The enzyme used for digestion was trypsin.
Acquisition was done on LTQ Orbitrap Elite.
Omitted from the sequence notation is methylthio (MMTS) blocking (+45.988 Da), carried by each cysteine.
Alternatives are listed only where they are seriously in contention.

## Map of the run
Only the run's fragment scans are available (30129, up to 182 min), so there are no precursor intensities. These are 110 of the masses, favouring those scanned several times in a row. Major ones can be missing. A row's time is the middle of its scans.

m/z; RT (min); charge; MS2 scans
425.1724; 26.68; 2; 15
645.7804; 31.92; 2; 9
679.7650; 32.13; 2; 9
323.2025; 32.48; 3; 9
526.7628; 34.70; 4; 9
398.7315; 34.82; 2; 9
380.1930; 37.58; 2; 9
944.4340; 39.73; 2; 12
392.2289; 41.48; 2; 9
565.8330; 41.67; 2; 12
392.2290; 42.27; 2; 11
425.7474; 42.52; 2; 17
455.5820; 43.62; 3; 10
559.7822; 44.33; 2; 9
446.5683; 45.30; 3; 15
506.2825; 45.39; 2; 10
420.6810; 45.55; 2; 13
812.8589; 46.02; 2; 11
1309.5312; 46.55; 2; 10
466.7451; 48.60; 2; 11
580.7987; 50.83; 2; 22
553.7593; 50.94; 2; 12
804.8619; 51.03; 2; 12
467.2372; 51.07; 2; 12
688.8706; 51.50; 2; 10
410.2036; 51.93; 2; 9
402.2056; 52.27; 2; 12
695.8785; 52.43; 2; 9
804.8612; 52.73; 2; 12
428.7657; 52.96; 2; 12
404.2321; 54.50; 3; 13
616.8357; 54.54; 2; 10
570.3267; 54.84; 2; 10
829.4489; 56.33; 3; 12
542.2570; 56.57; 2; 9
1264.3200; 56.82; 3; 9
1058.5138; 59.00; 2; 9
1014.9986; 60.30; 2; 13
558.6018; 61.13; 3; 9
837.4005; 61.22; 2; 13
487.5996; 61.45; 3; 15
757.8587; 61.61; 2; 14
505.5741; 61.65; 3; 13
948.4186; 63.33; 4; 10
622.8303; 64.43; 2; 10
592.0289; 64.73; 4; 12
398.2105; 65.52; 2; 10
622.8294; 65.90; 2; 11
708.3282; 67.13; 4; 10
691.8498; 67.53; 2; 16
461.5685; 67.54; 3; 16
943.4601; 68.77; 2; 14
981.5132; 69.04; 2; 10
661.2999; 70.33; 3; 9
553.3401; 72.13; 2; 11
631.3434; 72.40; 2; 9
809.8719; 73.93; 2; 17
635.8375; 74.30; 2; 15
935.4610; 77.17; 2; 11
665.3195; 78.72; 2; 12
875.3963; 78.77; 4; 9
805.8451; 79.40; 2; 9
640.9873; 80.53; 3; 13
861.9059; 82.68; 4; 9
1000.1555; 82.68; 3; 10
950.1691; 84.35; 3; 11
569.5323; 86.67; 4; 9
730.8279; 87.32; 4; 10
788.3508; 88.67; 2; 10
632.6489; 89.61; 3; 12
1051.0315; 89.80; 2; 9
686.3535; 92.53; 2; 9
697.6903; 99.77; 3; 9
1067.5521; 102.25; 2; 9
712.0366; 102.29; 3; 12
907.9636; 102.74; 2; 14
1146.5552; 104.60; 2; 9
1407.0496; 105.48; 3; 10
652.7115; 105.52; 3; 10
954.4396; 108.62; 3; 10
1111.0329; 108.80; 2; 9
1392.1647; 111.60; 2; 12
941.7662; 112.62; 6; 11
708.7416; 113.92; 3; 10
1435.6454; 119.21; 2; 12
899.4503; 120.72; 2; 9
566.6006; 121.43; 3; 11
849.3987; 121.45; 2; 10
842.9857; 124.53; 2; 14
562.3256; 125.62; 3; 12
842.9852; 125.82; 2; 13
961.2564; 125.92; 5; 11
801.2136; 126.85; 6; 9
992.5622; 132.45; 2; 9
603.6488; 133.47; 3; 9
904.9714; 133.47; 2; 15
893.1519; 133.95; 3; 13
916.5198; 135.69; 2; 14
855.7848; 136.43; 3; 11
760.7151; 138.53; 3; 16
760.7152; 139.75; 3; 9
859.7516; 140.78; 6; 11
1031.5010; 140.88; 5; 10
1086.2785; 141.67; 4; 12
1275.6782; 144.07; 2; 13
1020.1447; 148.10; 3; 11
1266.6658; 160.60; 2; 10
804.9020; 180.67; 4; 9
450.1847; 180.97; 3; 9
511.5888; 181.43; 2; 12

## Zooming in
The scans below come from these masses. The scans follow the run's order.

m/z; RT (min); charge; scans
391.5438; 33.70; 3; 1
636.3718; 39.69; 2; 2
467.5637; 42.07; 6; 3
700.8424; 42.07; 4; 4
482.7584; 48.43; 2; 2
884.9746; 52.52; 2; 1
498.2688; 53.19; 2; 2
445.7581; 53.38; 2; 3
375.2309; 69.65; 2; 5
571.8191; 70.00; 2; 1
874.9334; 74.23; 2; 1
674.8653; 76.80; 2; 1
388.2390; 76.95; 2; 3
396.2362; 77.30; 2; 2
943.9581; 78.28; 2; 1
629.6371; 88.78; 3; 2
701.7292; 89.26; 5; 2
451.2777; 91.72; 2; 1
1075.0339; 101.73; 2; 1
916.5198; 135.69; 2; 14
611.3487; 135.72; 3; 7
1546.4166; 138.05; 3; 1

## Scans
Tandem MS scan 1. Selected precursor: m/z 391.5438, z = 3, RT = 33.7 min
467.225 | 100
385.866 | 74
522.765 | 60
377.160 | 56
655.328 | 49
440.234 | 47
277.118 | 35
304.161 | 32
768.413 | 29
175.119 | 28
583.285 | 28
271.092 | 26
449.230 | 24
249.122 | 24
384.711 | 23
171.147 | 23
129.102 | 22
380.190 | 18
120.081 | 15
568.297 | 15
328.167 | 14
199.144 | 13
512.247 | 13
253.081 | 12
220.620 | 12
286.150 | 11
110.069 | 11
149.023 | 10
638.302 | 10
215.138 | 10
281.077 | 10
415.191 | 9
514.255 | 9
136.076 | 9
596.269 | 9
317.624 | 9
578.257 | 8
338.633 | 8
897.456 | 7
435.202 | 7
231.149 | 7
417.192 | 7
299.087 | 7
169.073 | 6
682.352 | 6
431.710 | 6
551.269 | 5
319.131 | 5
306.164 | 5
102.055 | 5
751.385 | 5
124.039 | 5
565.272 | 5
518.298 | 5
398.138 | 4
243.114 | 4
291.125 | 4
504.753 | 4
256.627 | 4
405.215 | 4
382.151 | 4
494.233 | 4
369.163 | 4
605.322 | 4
Fragment assignments:
ion	m/z
y1+ +R	175.119
y3+ +HQ	440.234
y3++	220.620
y4+ +Q	568.297
y5+ +S	655.328
y5++	328.167
y6+ +I	768.413
y6++	384.711
y7+ +E	897.456
y7++	449.230
y8++ +F	522.765
b3+ +KFE	405.215
b4+ +I	518.298
y2-NH3+	286.150
y4-NH3+	551.269
y5-NH3+	638.302
y6-NH3+	751.385
y8-NH3++	514.255
precursor-NH3+++	385.866
int FE-CO	249.122
int FE	277.118
E immonium	102.055
F immonium	120.081
Putative peptide: KFEISQHQR (99%)

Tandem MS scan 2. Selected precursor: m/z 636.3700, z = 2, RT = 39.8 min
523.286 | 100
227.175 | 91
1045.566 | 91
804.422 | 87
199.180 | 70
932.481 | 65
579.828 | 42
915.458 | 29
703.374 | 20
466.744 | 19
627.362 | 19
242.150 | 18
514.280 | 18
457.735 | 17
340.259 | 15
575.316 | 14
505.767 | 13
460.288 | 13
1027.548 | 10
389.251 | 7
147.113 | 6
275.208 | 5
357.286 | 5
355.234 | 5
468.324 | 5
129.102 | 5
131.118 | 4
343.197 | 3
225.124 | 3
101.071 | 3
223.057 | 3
Fragment assignments:
ion	m/z
y1+ +K	147.113
y2+ +K	275.208
y3+ +N	389.251
y4+ +A	460.288
y5+ +D	575.316
y6+ +Q	703.374
y7+ +T	804.422
y8+ +Q	932.481
y8++	466.744
y9+ +L	1045.566
y9++	523.286
y10++ +L	579.828
b2+ +LL	227.175
b3+ +L	340.259
y1-H2O+	129.102
y8-NH3+	915.458
y8-H2O++	457.735
y9-H2O+	1027.548
y9-H2O++	514.280
a2+	199.180
precursor-H2O++	627.362
int LQ	242.150
int LQT	343.197
int LLQ	355.234
Q immonium	101.071
Putative peptide: LLLQTQDANKK (99%)

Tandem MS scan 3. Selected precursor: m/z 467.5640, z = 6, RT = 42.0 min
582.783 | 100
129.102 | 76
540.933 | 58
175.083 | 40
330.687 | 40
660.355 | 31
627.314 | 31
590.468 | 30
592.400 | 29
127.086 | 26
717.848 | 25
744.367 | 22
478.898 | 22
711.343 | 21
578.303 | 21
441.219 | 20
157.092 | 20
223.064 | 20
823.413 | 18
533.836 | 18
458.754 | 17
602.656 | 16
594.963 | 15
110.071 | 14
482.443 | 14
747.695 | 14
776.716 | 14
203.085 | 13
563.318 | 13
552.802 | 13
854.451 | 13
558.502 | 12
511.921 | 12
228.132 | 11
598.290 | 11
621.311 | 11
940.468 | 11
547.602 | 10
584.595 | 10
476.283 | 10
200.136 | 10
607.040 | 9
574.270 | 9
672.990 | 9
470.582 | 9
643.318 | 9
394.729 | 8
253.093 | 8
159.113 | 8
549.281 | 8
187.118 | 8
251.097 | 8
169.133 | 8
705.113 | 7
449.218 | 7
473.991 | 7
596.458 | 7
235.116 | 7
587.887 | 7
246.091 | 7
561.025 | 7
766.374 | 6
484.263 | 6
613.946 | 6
Fragment assignments:
ion	m/z
y4+	476.283
y5+ +S	563.318
y6++ +P	330.687
y8+ +GH	854.451
y10++ +HI	552.802
y16++	823.413
y16+++	549.281
y17+++ +H	594.963
y18++ +P	940.468
y18+++	627.314
y20+++ +DH	711.343
y21+++ +V	744.367
y22+++ +P	776.716
b3+ +GVA	228.132
a2+	129.102
a3+	200.136
H immonium	110.071
Putative peptide: GVAMNPVDHPHGGGNQQHIGHPSTLSR (99%)

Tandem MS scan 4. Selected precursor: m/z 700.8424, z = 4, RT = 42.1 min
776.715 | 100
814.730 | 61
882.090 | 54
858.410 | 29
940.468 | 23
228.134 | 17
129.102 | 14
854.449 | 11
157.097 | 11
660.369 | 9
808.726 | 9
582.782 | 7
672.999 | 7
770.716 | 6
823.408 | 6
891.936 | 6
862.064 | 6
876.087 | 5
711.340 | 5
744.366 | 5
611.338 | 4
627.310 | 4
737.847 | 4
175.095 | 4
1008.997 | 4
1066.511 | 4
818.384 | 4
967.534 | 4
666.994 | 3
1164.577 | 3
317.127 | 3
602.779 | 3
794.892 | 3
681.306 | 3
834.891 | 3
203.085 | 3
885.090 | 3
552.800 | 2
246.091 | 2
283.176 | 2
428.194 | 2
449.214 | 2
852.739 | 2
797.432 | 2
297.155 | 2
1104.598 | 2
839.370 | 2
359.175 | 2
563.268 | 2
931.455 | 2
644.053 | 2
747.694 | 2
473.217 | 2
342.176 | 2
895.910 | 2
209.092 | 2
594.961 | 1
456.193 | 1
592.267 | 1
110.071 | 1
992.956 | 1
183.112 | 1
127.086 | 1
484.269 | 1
Same neutral mass as scan 3, at another charge and at about the same time. The peaks in common include scan 3's y10++, y16++, y17+++, y18++, y18+++, y20+++, y21+++ and y22+++.
Fragment assignments:
ion	m/z
y6+	660.369
y7+ +H	797.432
y8+ +G	854.449
y9+ +I	967.534
y9++	484.269
y10+ +H	1104.598
y10++	552.800
y15++	794.892
y16++ +G	823.408
y17++ +H	891.936
y17+++	594.961
y18++ +P	940.468
y18+++	627.310
y19++ +H	1008.997
y19+++	672.999
y20++ +D	1066.511
y20+++	711.340
y21+++ +V	744.366
y22++ +P	1164.577
y22+++	776.715
y23+++ +N	814.730
y24+++ +M	858.410
y25+++ +A	882.090
b2+ +GV	157.097
b3+ +A	228.134
b4+ +M	359.175
b5+ +N	473.217
b26+++	876.087
y18-H2O++	931.455
b5-NH3+	456.193
a2+	129.102
int AM	203.085
int MN	246.091
int AMN	317.127
int PVDH	449.214
H immonium	110.071
Putative peptide: GVAMNPVDHPHGGGNQQHIGHPSTLSR (99%)

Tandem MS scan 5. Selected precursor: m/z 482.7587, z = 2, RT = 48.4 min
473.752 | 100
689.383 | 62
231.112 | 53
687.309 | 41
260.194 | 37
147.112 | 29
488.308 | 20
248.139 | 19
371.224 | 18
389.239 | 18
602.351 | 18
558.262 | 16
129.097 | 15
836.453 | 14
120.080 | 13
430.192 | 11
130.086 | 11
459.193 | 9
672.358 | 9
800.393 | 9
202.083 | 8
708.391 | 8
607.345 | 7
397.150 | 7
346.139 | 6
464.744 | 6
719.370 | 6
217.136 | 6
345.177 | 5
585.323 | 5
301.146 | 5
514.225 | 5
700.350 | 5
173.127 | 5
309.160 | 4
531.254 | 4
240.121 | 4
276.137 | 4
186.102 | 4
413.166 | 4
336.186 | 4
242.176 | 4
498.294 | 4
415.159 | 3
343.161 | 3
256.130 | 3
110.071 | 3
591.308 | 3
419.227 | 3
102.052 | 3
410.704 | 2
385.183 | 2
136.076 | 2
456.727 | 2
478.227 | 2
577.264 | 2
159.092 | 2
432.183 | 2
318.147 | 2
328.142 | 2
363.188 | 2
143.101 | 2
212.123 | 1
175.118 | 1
Fragment assignments:
ion	m/z
y1+ +K	147.112
y2+ +I	260.194
y3+ +E	389.239
y4+ +V	488.308
y5+ +N	602.351
y6+ +S	689.383
y7+ +F	836.453
b2+ +QF	276.137
y1-NH3+	130.086
y3-H2O+	371.224
y5-NH3+	585.323
y6-NH3+	672.358
y6-H2O++	336.186
b3-NH3+	346.139
b4-H2O+	459.193
b5-H2O+	558.262
b6-H2O+	687.309
b7-H2O+	800.393
a2+	248.139
precursor-H2O++	473.752
int SN	202.083
int NVE	343.161
int SNVE	430.192
F immonium	120.080
Putative peptide: QFSNVEIK (99%)

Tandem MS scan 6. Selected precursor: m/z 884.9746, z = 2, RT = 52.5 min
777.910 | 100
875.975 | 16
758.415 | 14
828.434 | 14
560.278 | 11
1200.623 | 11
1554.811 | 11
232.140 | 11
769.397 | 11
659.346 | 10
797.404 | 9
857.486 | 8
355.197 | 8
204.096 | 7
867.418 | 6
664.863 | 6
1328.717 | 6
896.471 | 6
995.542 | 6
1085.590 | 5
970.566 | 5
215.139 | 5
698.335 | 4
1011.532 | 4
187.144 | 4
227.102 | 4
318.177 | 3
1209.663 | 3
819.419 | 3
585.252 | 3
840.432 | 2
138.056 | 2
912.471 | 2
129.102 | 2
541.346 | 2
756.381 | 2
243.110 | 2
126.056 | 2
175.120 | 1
Fragment assignments:
ion	m/z
y3+ +NGK	318.177
y5+ +NQ	560.278
y6+ +V	659.346
y7+ +V	758.415
y8+ +V	857.486
y9+ +L	970.566
y10+ +D	1085.590
y11+ +D	1200.623
y12+ +K	1328.717
y12++	664.863
y14+ +PE	1554.811
y14++	777.910
y15++ +T	828.434
b2+ +IT	215.139
b8+	912.471
b9+ +V	1011.532
b11+ +VV	1209.663
y1-H2O+	129.102
y14-NH3++	769.397
a2+	187.144
precursor-H2O++	875.975
int PE	227.102
int NQ	243.110
int PEK	355.197
int PEKDD	585.252
int PEKDDL	698.335
Putative peptide: ITPEKDDLVVVNQNGK (99%)

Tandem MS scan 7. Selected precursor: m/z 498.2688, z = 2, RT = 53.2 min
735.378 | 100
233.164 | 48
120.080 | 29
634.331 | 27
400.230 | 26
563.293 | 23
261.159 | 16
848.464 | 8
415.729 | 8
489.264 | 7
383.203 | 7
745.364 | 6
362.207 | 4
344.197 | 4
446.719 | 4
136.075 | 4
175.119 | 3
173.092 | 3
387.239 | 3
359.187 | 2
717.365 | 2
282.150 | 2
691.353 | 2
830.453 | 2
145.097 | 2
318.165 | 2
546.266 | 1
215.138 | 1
Fragment assignments:
ion	m/z
y1+ +R	175.119
y3+ +PQ	400.230
y4+ +Y	563.293
y4++	282.150
y5+ +A	634.331
y6+ +T	735.378
y7+ +L	848.464
b2+ +FL	261.159
b3+ +T	362.207
y3-NH3+	383.203
y4-NH3+	546.266
y6-H2O+	717.365
y6-H2O++	359.187
y7-H2O+	830.453
y7-H2O++	415.729
b3-H2O+	344.197
a2+	233.164
precursor-H2O++	489.264
int TA-CO	145.097
int TA	173.092
int LT	215.138
F immonium	120.080
Y immonium	136.075
Putative peptide: FLTAYPQR (99%)

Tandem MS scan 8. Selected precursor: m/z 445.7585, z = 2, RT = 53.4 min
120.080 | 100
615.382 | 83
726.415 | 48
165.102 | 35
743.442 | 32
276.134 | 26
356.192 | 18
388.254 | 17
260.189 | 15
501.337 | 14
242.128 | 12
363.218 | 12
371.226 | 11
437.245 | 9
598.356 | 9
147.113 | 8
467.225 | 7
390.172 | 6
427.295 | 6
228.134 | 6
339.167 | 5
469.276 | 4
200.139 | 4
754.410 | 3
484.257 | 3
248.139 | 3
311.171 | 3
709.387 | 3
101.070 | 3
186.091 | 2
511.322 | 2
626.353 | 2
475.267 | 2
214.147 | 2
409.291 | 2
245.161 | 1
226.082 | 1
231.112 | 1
Fragment assignments:
ion	m/z
y1+ +K	147.113
y3+ +QL	388.254
y4+ +I	501.337
y5+ +N	615.382
y6+ +Q	743.442
b2+ +FQ	276.134
b3+ +N	390.172
y3-NH3+	371.226
y5-NH3+	598.356
y6-NH3+	726.415
a2+	248.139
precursor-NH3++	437.245
int NI-CO	200.139
int NI	228.134
int QNI	356.192
int NIQL	469.276
Q immonium	101.070
F immonium	120.080
Putative peptide: FQNIQLK (98%)

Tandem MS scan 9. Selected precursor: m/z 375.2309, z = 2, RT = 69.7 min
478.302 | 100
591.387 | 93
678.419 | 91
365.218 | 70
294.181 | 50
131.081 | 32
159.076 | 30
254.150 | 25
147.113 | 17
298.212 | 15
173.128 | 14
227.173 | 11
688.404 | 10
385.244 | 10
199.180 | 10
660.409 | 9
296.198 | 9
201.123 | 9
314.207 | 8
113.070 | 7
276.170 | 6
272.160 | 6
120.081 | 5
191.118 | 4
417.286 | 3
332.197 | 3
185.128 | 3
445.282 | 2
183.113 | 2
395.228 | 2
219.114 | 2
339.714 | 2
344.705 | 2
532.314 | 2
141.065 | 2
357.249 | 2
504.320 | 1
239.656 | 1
Fragment assignments:
ion	m/z
y1+ +K	147.113
y2+ +F	294.181
y3+ +A	365.218
y4+ +L	478.302
y4++	239.656
y5+ +L	591.387
y5++	296.198
y6+ +S	678.419
y6++	339.714
b2+ +AS	159.076
b3+ +L	272.160
b4+ +L	385.244
y2-H2O+	276.170
y6-H2O+	660.409
b2-H2O+	141.065
b3-H2O+	254.150
a2+	131.081
a4+	357.249
int SL-CO	173.128
int SL-H2O	183.113
int LA	185.128
int AF-CO	191.118
int LL-CO	199.180
int SL	201.123
int AF	219.114
int LL	227.173
int LLA	298.212
int SLL	314.207
int LAF	332.197
int LLAF	445.282
F immonium	120.081
Putative peptide: ASLLAFK (99%)

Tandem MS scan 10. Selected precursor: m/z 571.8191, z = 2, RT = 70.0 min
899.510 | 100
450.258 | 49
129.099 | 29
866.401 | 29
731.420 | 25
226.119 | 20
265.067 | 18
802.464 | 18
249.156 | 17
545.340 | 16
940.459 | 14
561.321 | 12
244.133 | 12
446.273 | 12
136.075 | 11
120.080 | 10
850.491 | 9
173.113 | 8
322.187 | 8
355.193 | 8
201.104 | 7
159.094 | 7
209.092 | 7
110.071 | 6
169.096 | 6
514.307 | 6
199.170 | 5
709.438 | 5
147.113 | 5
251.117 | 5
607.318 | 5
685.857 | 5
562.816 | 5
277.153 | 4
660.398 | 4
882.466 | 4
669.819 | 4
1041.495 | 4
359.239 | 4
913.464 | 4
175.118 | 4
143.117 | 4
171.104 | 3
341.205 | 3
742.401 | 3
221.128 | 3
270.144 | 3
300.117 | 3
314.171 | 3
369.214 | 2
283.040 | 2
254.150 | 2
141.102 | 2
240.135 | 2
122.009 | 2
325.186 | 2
Fragment assignments:
ion	m/z
y1+ +R	175.118
y3+ +IA	359.239
y4+ +S	446.273
y5+ +V	545.340
y6+ +W	731.420
y7+ +A	802.464
y8+ +P	899.510
y8++	450.258
y9++ +K	514.307
b2+ +DK	244.133
b2-H2O+	226.119
precursor-H2O++	562.816
int PA-CO	141.102
int PA	169.096
W immonium	159.094
Putative peptide: DKPAWVSIAR (99%)

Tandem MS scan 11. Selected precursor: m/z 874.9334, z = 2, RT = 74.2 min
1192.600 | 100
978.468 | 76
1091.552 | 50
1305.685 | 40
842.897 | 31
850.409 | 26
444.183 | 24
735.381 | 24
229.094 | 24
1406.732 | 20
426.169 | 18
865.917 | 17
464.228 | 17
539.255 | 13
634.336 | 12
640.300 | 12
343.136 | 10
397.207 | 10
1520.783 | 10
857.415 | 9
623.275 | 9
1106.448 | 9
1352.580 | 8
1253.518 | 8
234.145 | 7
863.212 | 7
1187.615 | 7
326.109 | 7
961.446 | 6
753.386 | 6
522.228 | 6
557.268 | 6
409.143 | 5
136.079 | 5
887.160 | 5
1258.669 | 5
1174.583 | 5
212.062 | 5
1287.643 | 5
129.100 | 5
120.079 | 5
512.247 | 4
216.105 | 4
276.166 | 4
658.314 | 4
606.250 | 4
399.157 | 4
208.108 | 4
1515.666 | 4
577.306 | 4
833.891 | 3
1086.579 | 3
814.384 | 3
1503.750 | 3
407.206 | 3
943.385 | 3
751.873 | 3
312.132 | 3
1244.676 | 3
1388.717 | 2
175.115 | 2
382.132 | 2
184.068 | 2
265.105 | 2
Fragment assignments:
ion	m/z
y2+ +TR	276.166
y3+ +M	407.206
y4+ +G	464.228
y6+ +GI	634.336
y7+ +T	735.381
y8+ +D	850.409
y9+ +Q	978.468
y10+ +I	1091.552
y11+ +T	1192.600
y12+ +L	1305.685
y13+ +T	1406.732
y14+ +N	1520.783
b2+ +NN	229.094
b3+ +N	343.136
b4+ +T	444.183
b5+ +L	557.268
b6+ +T	658.314
y9-NH3+	961.446
y11-H2O+	1174.583
y13-H2O+	1388.717
y14-NH3+	1503.750
b3-NH3+	326.109
b4-H2O+	426.169
b5-H2O+	539.255
b6-H2O+	640.300
b7-H2O+	753.386
Putative peptide: NNNTLTIQDTGIGMTR (99%)

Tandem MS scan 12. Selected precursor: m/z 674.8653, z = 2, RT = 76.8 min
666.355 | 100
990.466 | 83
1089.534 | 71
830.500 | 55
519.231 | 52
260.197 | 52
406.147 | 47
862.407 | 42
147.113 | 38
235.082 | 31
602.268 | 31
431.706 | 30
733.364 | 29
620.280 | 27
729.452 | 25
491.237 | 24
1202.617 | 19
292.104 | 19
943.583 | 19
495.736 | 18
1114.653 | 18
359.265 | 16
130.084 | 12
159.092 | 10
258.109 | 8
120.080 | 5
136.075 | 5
Fragment assignments:
ion	m/z
y1+ +K	147.113
y2+ +I	260.197
y3+ +V	359.265
y6+ +LEQ	729.452
y7+ +T	830.500
y8+ +L	943.583
y10+ +GN	1114.653
b2+ +HN(-nh3)	235.082
b3+ +G	292.104
b4+ +N	406.147
b5+ +L	519.231
b6+ +T	620.280
b7+ +L	733.364
b8+ +E	862.407
b8++	431.706
b9+ +Q	990.466
b9++	495.736
b10+ +V	1089.534
b11+ +I	1202.617
y1-NH3+	130.084
b6-H2O+	602.268
a5+	491.237
precursor-NH3++	666.355
int EQ	258.109
Putative peptide: HN(-nh3)GNLTLEQVIK (75%)

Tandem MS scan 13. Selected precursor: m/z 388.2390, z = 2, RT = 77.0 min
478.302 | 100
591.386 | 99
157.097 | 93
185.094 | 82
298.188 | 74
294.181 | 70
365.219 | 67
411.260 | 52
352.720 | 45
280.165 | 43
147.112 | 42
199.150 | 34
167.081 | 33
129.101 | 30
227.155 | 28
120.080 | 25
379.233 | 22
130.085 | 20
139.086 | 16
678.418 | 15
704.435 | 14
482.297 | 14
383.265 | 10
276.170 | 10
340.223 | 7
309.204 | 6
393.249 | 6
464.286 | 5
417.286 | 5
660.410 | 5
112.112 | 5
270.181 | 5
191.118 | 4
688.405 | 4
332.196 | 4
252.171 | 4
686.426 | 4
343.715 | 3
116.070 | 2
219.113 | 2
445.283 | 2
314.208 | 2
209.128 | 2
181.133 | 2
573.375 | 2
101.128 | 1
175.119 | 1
Compared with scan 9, this peptide measures about 26.02 Da heavier. Recurring here: scan 9's y1+, y2+, y3+, y4+, y5+ and y6+. Shifted by that mass: that scan's b2+ to 185.094, b4+ to 411.260.
Fragment assignments:
ion	m/z
y1+ +K	147.112
y2+ +F	294.181
y3+ +A	365.219
y4+ +L	478.302
y5+ +L	591.386
y6+ +S	678.418
b2+ +(+26)-AS	185.094
b4+ +LL	411.260
b5+ +A	482.297
y1-H2O+	129.101
y1-NH3+	130.085
y2-H2O+	276.170
y6-H2O+	660.410
b2-H2O+	167.081
b3-H2O+	280.165
b4-H2O+	393.249
b5-H2O+	464.286
a2+	157.097
a3+	270.181
a4+	383.265
precursor-H2O++	379.233
int AF-CO	191.118
int AF	219.113
int SLL	314.208
int LAF	332.196
int LLAF	445.283
F immonium	120.080
Putative peptide: (+26)-ASLLAFK (80%)

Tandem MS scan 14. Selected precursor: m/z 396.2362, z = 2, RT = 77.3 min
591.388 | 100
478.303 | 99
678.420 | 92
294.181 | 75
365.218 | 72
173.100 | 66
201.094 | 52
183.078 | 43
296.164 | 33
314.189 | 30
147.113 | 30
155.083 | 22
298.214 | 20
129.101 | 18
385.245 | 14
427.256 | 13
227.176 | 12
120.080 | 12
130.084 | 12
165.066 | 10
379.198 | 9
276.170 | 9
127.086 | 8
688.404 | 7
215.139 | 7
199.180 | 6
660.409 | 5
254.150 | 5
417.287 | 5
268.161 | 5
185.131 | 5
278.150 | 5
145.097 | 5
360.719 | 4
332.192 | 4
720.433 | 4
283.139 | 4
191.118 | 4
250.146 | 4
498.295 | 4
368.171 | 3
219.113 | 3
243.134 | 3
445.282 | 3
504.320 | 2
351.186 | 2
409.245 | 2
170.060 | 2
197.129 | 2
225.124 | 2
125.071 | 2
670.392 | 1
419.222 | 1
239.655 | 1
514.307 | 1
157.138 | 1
Relative to scan 9, this peptide measures about 42.01 Da heavier. Recurring here: scan 9's y1+, y2+, y3+, y4+, y4++, y5+ and y6+. Shifted by that mass: that scan's b4+ to 427.256.
Fragment assignments:
ion	m/z
y1+ +K	147.113
y2+ +F	294.181
y3+ +A	365.218
y4+ +L	478.303
y4++	239.655
y5+ +L	591.388
y6+ +S	678.420
b4+	427.256
b5+ +A	498.295
y1-H2O+	129.101
y1-NH3+	130.084
y2-H2O+	276.170
y6-H2O+	660.409
b2-H2O+	183.078
b3-H2O+	296.164
b4-H2O+	409.245
int LA	185.131
int AF-CO	191.118
int LL-CO	199.180
int AF	219.113
int LL	227.176
int LLA	298.214
int SLLA	385.245
int LLAF	445.282
F immonium	120.080
Putative peptide: (ac)-ASLLAFK (85%)

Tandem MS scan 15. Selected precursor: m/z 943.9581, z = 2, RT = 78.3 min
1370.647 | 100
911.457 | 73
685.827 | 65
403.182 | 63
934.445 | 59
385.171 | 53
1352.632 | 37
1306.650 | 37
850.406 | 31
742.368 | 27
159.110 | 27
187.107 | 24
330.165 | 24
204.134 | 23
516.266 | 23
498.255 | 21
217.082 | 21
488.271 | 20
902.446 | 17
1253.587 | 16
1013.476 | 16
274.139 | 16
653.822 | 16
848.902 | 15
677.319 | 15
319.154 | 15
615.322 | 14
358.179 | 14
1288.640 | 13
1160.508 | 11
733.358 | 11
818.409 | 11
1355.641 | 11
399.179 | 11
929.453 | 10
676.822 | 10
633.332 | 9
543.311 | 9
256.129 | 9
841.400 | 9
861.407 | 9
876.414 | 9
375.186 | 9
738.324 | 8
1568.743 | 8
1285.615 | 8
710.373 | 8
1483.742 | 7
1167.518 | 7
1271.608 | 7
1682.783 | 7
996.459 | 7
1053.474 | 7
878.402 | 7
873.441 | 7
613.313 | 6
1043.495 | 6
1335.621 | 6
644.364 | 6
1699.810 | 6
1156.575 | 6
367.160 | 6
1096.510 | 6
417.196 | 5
Fragment assignments:
ion	m/z
y11+	1370.647
y11++	685.827
y12+ +I	1483.742
y12++	742.368
b4+	403.182
b5+ +I	516.266
b6+ +P	613.313
y11-H2O+	1352.632
y11-H2O++	676.822
y11-NH3++	677.319
y12-H2O++	733.358
b4-H2O+	385.171
b5-H2O+	498.255
a2+	187.107
a3+	274.139
a4+	375.186
a5+	488.271
precursor-H2O++	934.445
int DSTI	417.196
Putative peptide: VDSTIPFEFMMLVNDK at M+1 (70%); or VSDTIPFEFMMLVNDK at M+1 (5%)

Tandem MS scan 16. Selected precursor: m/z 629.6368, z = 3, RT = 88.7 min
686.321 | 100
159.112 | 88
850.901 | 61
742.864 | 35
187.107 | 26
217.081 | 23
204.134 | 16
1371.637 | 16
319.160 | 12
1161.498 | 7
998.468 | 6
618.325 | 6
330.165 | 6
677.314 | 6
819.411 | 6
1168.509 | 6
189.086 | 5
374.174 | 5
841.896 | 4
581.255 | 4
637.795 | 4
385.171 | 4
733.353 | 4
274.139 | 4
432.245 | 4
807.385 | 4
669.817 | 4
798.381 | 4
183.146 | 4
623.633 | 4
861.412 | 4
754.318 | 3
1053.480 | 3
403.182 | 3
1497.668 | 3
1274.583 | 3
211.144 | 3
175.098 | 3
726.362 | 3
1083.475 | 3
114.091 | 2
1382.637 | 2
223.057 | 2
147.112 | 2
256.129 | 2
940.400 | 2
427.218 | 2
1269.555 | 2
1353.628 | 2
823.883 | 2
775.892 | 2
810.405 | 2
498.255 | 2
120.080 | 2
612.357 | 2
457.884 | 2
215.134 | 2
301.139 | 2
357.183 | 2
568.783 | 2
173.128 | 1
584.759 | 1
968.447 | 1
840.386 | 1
Fragment assignments:
ion	m/z
y1+ +K	147.112
y3++ +N(deam)D	189.086
y8+	998.468
y10+ +FE	1274.583
y10++	637.795
y11+ +P	1371.637
y11++	686.321
y12++ +I	742.864
b4+	403.182
y11-H2O+	1353.628
y11-H2O++	677.314
b4-H2O+	385.171
b5-H2O+	498.255
a2+	187.107
a3+	274.139
precursor-H2O+++	623.633
int IP	211.144
int PFE	374.174
F immonium	120.080
Putative peptide: VDSTIPFEFMMLVN(deam)DK (55%)

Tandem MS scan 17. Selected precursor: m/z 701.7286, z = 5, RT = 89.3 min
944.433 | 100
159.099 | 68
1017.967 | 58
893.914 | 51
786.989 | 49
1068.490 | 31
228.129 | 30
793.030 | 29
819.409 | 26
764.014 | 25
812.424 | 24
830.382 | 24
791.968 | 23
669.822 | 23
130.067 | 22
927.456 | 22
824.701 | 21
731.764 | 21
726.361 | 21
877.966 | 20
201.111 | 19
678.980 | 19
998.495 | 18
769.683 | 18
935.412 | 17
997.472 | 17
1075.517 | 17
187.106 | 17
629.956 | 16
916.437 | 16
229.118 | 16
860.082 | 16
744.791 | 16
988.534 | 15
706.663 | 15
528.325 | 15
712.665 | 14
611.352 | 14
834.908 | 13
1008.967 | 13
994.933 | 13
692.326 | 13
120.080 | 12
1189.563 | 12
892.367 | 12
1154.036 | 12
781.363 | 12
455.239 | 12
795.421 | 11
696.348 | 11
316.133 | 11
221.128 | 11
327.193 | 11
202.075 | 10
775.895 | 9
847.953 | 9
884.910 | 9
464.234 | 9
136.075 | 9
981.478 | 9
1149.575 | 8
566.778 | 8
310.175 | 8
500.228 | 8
Fragment assignments:
ion	m/z
y11++	669.822
y12++ +L	726.361
y13++ +V	775.895
y14++ +S	819.409
y15++ +C	893.914
y16++ +T	944.433
y16+++	629.956
y17++ +F	1017.967
y17+++	678.980
y18++ +T	1068.490
y18+++	712.665
y20++ +GN	1154.036
y20+++	769.683
y21++ +A	1189.563
b5+	611.352
b7+ +SN	812.424
b8+ +W	998.495
y2-NH3++	130.067
y15-H2O++	884.910
y16-H2O++	935.412
y17-H2O++	1008.967
b3-NH3+	310.175
b8-NH3+	981.478
int SV	187.106
F immonium	120.080
Putative peptide: LNVQK(fo)SNWEAGNTFTCSVLHEGLHNHHTEK (35%)

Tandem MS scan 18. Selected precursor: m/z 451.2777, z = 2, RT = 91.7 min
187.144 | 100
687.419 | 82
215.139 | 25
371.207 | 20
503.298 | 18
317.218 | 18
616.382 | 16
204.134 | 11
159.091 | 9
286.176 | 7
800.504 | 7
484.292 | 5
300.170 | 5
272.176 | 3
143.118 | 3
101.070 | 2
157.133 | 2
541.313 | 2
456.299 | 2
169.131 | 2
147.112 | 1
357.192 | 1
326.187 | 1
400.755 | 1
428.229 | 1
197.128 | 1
Fragment assignments:
ion	m/z
y1+ +K	147.112
y2+ +G	204.134
y3+ +L	317.218
y4+ +W	503.298
y5+ +L	616.382
y6+ +A	687.419
y7+ +L	800.504
y7++	400.755
b2+ +TL	215.139
b3+ +A	286.176
b2-H2O+	197.128
a2+	187.144
int LW-CO	272.176
int LW	300.170
int WLG	357.192
int ALW	371.207
int LALW	484.292
W immonium	159.091
Putative peptide: TLALWLGK (50%); or TLAIWLGK (50%)

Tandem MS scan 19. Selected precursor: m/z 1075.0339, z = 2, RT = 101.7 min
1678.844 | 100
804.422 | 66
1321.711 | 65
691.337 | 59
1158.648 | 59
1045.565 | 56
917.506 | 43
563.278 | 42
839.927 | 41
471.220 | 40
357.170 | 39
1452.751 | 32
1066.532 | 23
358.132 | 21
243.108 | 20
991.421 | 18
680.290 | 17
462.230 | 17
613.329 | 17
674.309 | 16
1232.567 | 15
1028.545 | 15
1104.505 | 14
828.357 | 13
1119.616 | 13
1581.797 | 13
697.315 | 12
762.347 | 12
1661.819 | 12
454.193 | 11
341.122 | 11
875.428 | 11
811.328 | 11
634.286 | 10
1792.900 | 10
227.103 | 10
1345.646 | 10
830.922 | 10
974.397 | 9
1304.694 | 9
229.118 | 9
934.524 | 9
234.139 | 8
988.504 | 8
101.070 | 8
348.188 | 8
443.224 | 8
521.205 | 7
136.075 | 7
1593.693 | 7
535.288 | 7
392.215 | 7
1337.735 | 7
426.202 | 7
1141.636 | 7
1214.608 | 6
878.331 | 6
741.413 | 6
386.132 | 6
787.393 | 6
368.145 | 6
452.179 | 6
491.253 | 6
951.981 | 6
Fragment assignments:
ion	m/z
y3+ +NSK	348.188
y4+ +N	462.230
y5+ +T	563.278
y6+ +Q	691.337
y7+ +I	804.422
y8+ +I	917.506
y9+ +Q	1045.565
y10+ +L	1158.648
y11+ +Y	1321.711
y12+ +M	1452.751
y13+ +E	1581.797
y14+ +P	1678.844
y14++	839.927
y15+ +N	1792.900
b2+ +ID	229.118
b4+ +QN	471.220
b6+ +PE	697.315
b7+ +M	828.357
b8+ +Y	991.421
b9+ +L	1104.505
b10+ +Q	1232.567
b11+ +I	1345.646
y6-NH3+	674.309
y7-NH3+	787.393
y9-NH3+	1028.545
y11-NH3+	1304.694
y14-NH3+	1661.819
y14-H2O++	830.922
y16-H2O++	951.981
b4-NH3+	454.193
b6-NH3+	680.290
b7-NH3+	811.328
b8-NH3+	974.397
a4+	443.224
int PE	227.103
int QN	243.108
int PEMY	521.205
int PEMYLQ	762.347
Q immonium	101.070
Y immonium	136.075
Putative peptide: IDQNPEMYLQIIQTNNSK (99%)

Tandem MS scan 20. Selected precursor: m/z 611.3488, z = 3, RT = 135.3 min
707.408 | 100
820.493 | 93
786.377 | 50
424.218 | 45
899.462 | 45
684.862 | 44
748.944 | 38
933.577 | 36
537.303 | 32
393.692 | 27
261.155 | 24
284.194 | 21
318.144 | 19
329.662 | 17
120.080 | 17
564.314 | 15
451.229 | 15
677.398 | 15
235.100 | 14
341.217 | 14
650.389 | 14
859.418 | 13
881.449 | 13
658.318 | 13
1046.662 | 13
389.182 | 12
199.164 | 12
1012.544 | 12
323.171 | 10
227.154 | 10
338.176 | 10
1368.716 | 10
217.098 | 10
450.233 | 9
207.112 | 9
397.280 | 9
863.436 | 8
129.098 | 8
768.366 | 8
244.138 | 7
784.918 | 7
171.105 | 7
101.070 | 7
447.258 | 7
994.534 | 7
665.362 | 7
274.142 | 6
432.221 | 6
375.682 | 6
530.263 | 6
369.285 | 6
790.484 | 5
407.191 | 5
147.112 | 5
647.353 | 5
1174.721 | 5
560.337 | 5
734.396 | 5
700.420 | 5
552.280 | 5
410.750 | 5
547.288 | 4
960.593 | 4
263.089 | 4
Fragment assignments:
ion	m/z
y1+ +K	147.112
y2+ +N	261.155
y3+ +Y	424.218
y4+ +I	537.303
y5+ +I	650.389
y6+ +G	707.408
y7+ +L	820.493
y7++	410.750
y8+ +I	933.577
y9+ +L	1046.662
y10+ +Q	1174.721
y12++ +PQ	700.420
y13++ +P	748.944
b5+	530.263
b6+ +Q	658.318
b7+ +Q	786.377
b8+ +L	899.462
b9+ +I	1012.544
y3-NH3+	407.191
b2-H2O+	217.098
b3-H2O+	318.144
b7-H2O+	768.366
b8-H2O+	881.449
b9-H2O+	994.534
a2+	207.112
int ILG	284.194
int PPQ	323.171
int LILG	397.280
int GIIY	447.258
int PPQQ	451.229
int PPQQL	564.314
int PPQQLI	677.398
Q immonium	101.070
F immonium	120.080
Putative peptide: FSTPPQQLILGIIYNK (99%)

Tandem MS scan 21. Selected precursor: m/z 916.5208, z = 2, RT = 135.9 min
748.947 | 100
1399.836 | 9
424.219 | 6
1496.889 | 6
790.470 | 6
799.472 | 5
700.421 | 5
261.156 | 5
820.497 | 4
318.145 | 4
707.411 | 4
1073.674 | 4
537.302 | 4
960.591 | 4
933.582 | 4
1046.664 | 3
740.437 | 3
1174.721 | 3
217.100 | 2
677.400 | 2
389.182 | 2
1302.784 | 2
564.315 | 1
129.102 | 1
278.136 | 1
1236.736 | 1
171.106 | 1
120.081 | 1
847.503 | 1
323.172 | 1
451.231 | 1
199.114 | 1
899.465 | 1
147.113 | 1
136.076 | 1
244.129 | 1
The same neutral mass as scan 20, in a different charge state. Shared peaks include scan 20's y4+, y6+, y7+, y8+, y9+, y10+, y12++ and y13++.
Fragment assignments:
ion	m/z
y1+ +K	147.113
y2+ +N	261.156
y3+ +Y	424.219
y4+ +I	537.302
y6+ +GI	707.411
y7+ +L	820.497
y8+ +I	933.582
y9+ +L	1046.664
y10+ +Q	1174.721
y11+ +Q	1302.784
y12+ +P	1399.836
y12++	700.421
y13+ +P	1496.889
y13++	748.947
y14++ +T	799.472
b8+	899.465
y1-H2O+	129.102
y2-NH3+	244.129
y13-NH3++	740.437
y14-H2O++	790.470
b2-H2O+	217.100
b3-H2O+	318.145
int PPQ	323.172
int PPQQ	451.231
int PPQQL	564.315
int PPQQLI	677.400
F immonium	120.081
Y immonium	136.076
Putative peptide: FSTPPQQLILGIIYNK (99%)

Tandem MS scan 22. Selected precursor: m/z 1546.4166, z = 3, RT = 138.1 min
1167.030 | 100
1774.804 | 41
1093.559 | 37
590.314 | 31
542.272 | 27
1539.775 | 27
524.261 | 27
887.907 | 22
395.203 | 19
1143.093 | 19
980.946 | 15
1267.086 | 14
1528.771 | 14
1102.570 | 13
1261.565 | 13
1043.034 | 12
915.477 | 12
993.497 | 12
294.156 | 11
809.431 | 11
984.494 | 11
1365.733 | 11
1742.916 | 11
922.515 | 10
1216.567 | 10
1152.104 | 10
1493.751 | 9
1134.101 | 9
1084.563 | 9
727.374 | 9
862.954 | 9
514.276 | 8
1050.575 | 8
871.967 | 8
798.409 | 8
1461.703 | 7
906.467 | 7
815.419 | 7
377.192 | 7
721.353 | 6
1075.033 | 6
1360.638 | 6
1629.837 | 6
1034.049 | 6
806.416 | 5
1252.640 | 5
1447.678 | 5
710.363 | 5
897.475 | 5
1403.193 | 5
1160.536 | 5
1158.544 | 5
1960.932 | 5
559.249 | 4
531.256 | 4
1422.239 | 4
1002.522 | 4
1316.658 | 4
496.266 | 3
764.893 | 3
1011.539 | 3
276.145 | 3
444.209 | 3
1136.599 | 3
Fragment assignments:
ion	m/z
y13++	710.363
y19++	1050.575
b15+	1774.804
b15++	887.907
b16+ +W	1960.932
b16++	980.946
y9-NH3+	984.494
Putative peptide: NQPHNPISDWVTEQQWQAICDLDKLPNFTGIINAFTHNGK at M+1 (30%)

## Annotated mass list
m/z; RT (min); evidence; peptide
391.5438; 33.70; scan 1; KFEISQHQR
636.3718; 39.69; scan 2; LLLQTQDANKK
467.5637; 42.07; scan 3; GVAMNPVDHPHGGGNQQHIGHPSTLSR
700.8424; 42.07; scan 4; GVAMNPVDHPHGGGNQQHIGHPSTLSR
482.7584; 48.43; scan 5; QFSNVEIK
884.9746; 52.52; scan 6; ITPEKDDLVVVNQNGK
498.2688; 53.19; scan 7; FLTAYPQR
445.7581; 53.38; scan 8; FQNIQLK
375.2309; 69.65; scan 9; ASLLAFK
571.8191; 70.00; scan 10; DKPAWVSIAR
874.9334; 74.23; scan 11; NNNTLTIQDTGIGMTR
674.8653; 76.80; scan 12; HN(-nh3)GNLTLEQVIK (uncertain)
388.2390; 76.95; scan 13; (+26)-ASLLAFK (uncertain)
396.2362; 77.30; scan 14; (ac)-ASLLAFK
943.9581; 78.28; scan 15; VDSTIPFEFMMLVNDK at M+1 (uncertain)
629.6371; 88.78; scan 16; VDSTIPFEFMMLVN(deam)DK (uncertain)
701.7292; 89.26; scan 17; LNVQK(fo)SNWEAGNTFTCSVLHEGLHNHHTEK (only a guess)
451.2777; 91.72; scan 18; TLALWLGK (I or L uncertain)
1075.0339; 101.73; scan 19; IDQNPEMYLQIIQTNNSK
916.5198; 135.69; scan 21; FSTPPQQLILGIIYNK
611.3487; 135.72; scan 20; FSTPPQQLILGIIYNK
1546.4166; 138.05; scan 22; NQPHNPISDWVTEQQWQAICDLDKLPNFTGIINAFTHNGK at M+1 (only a guess)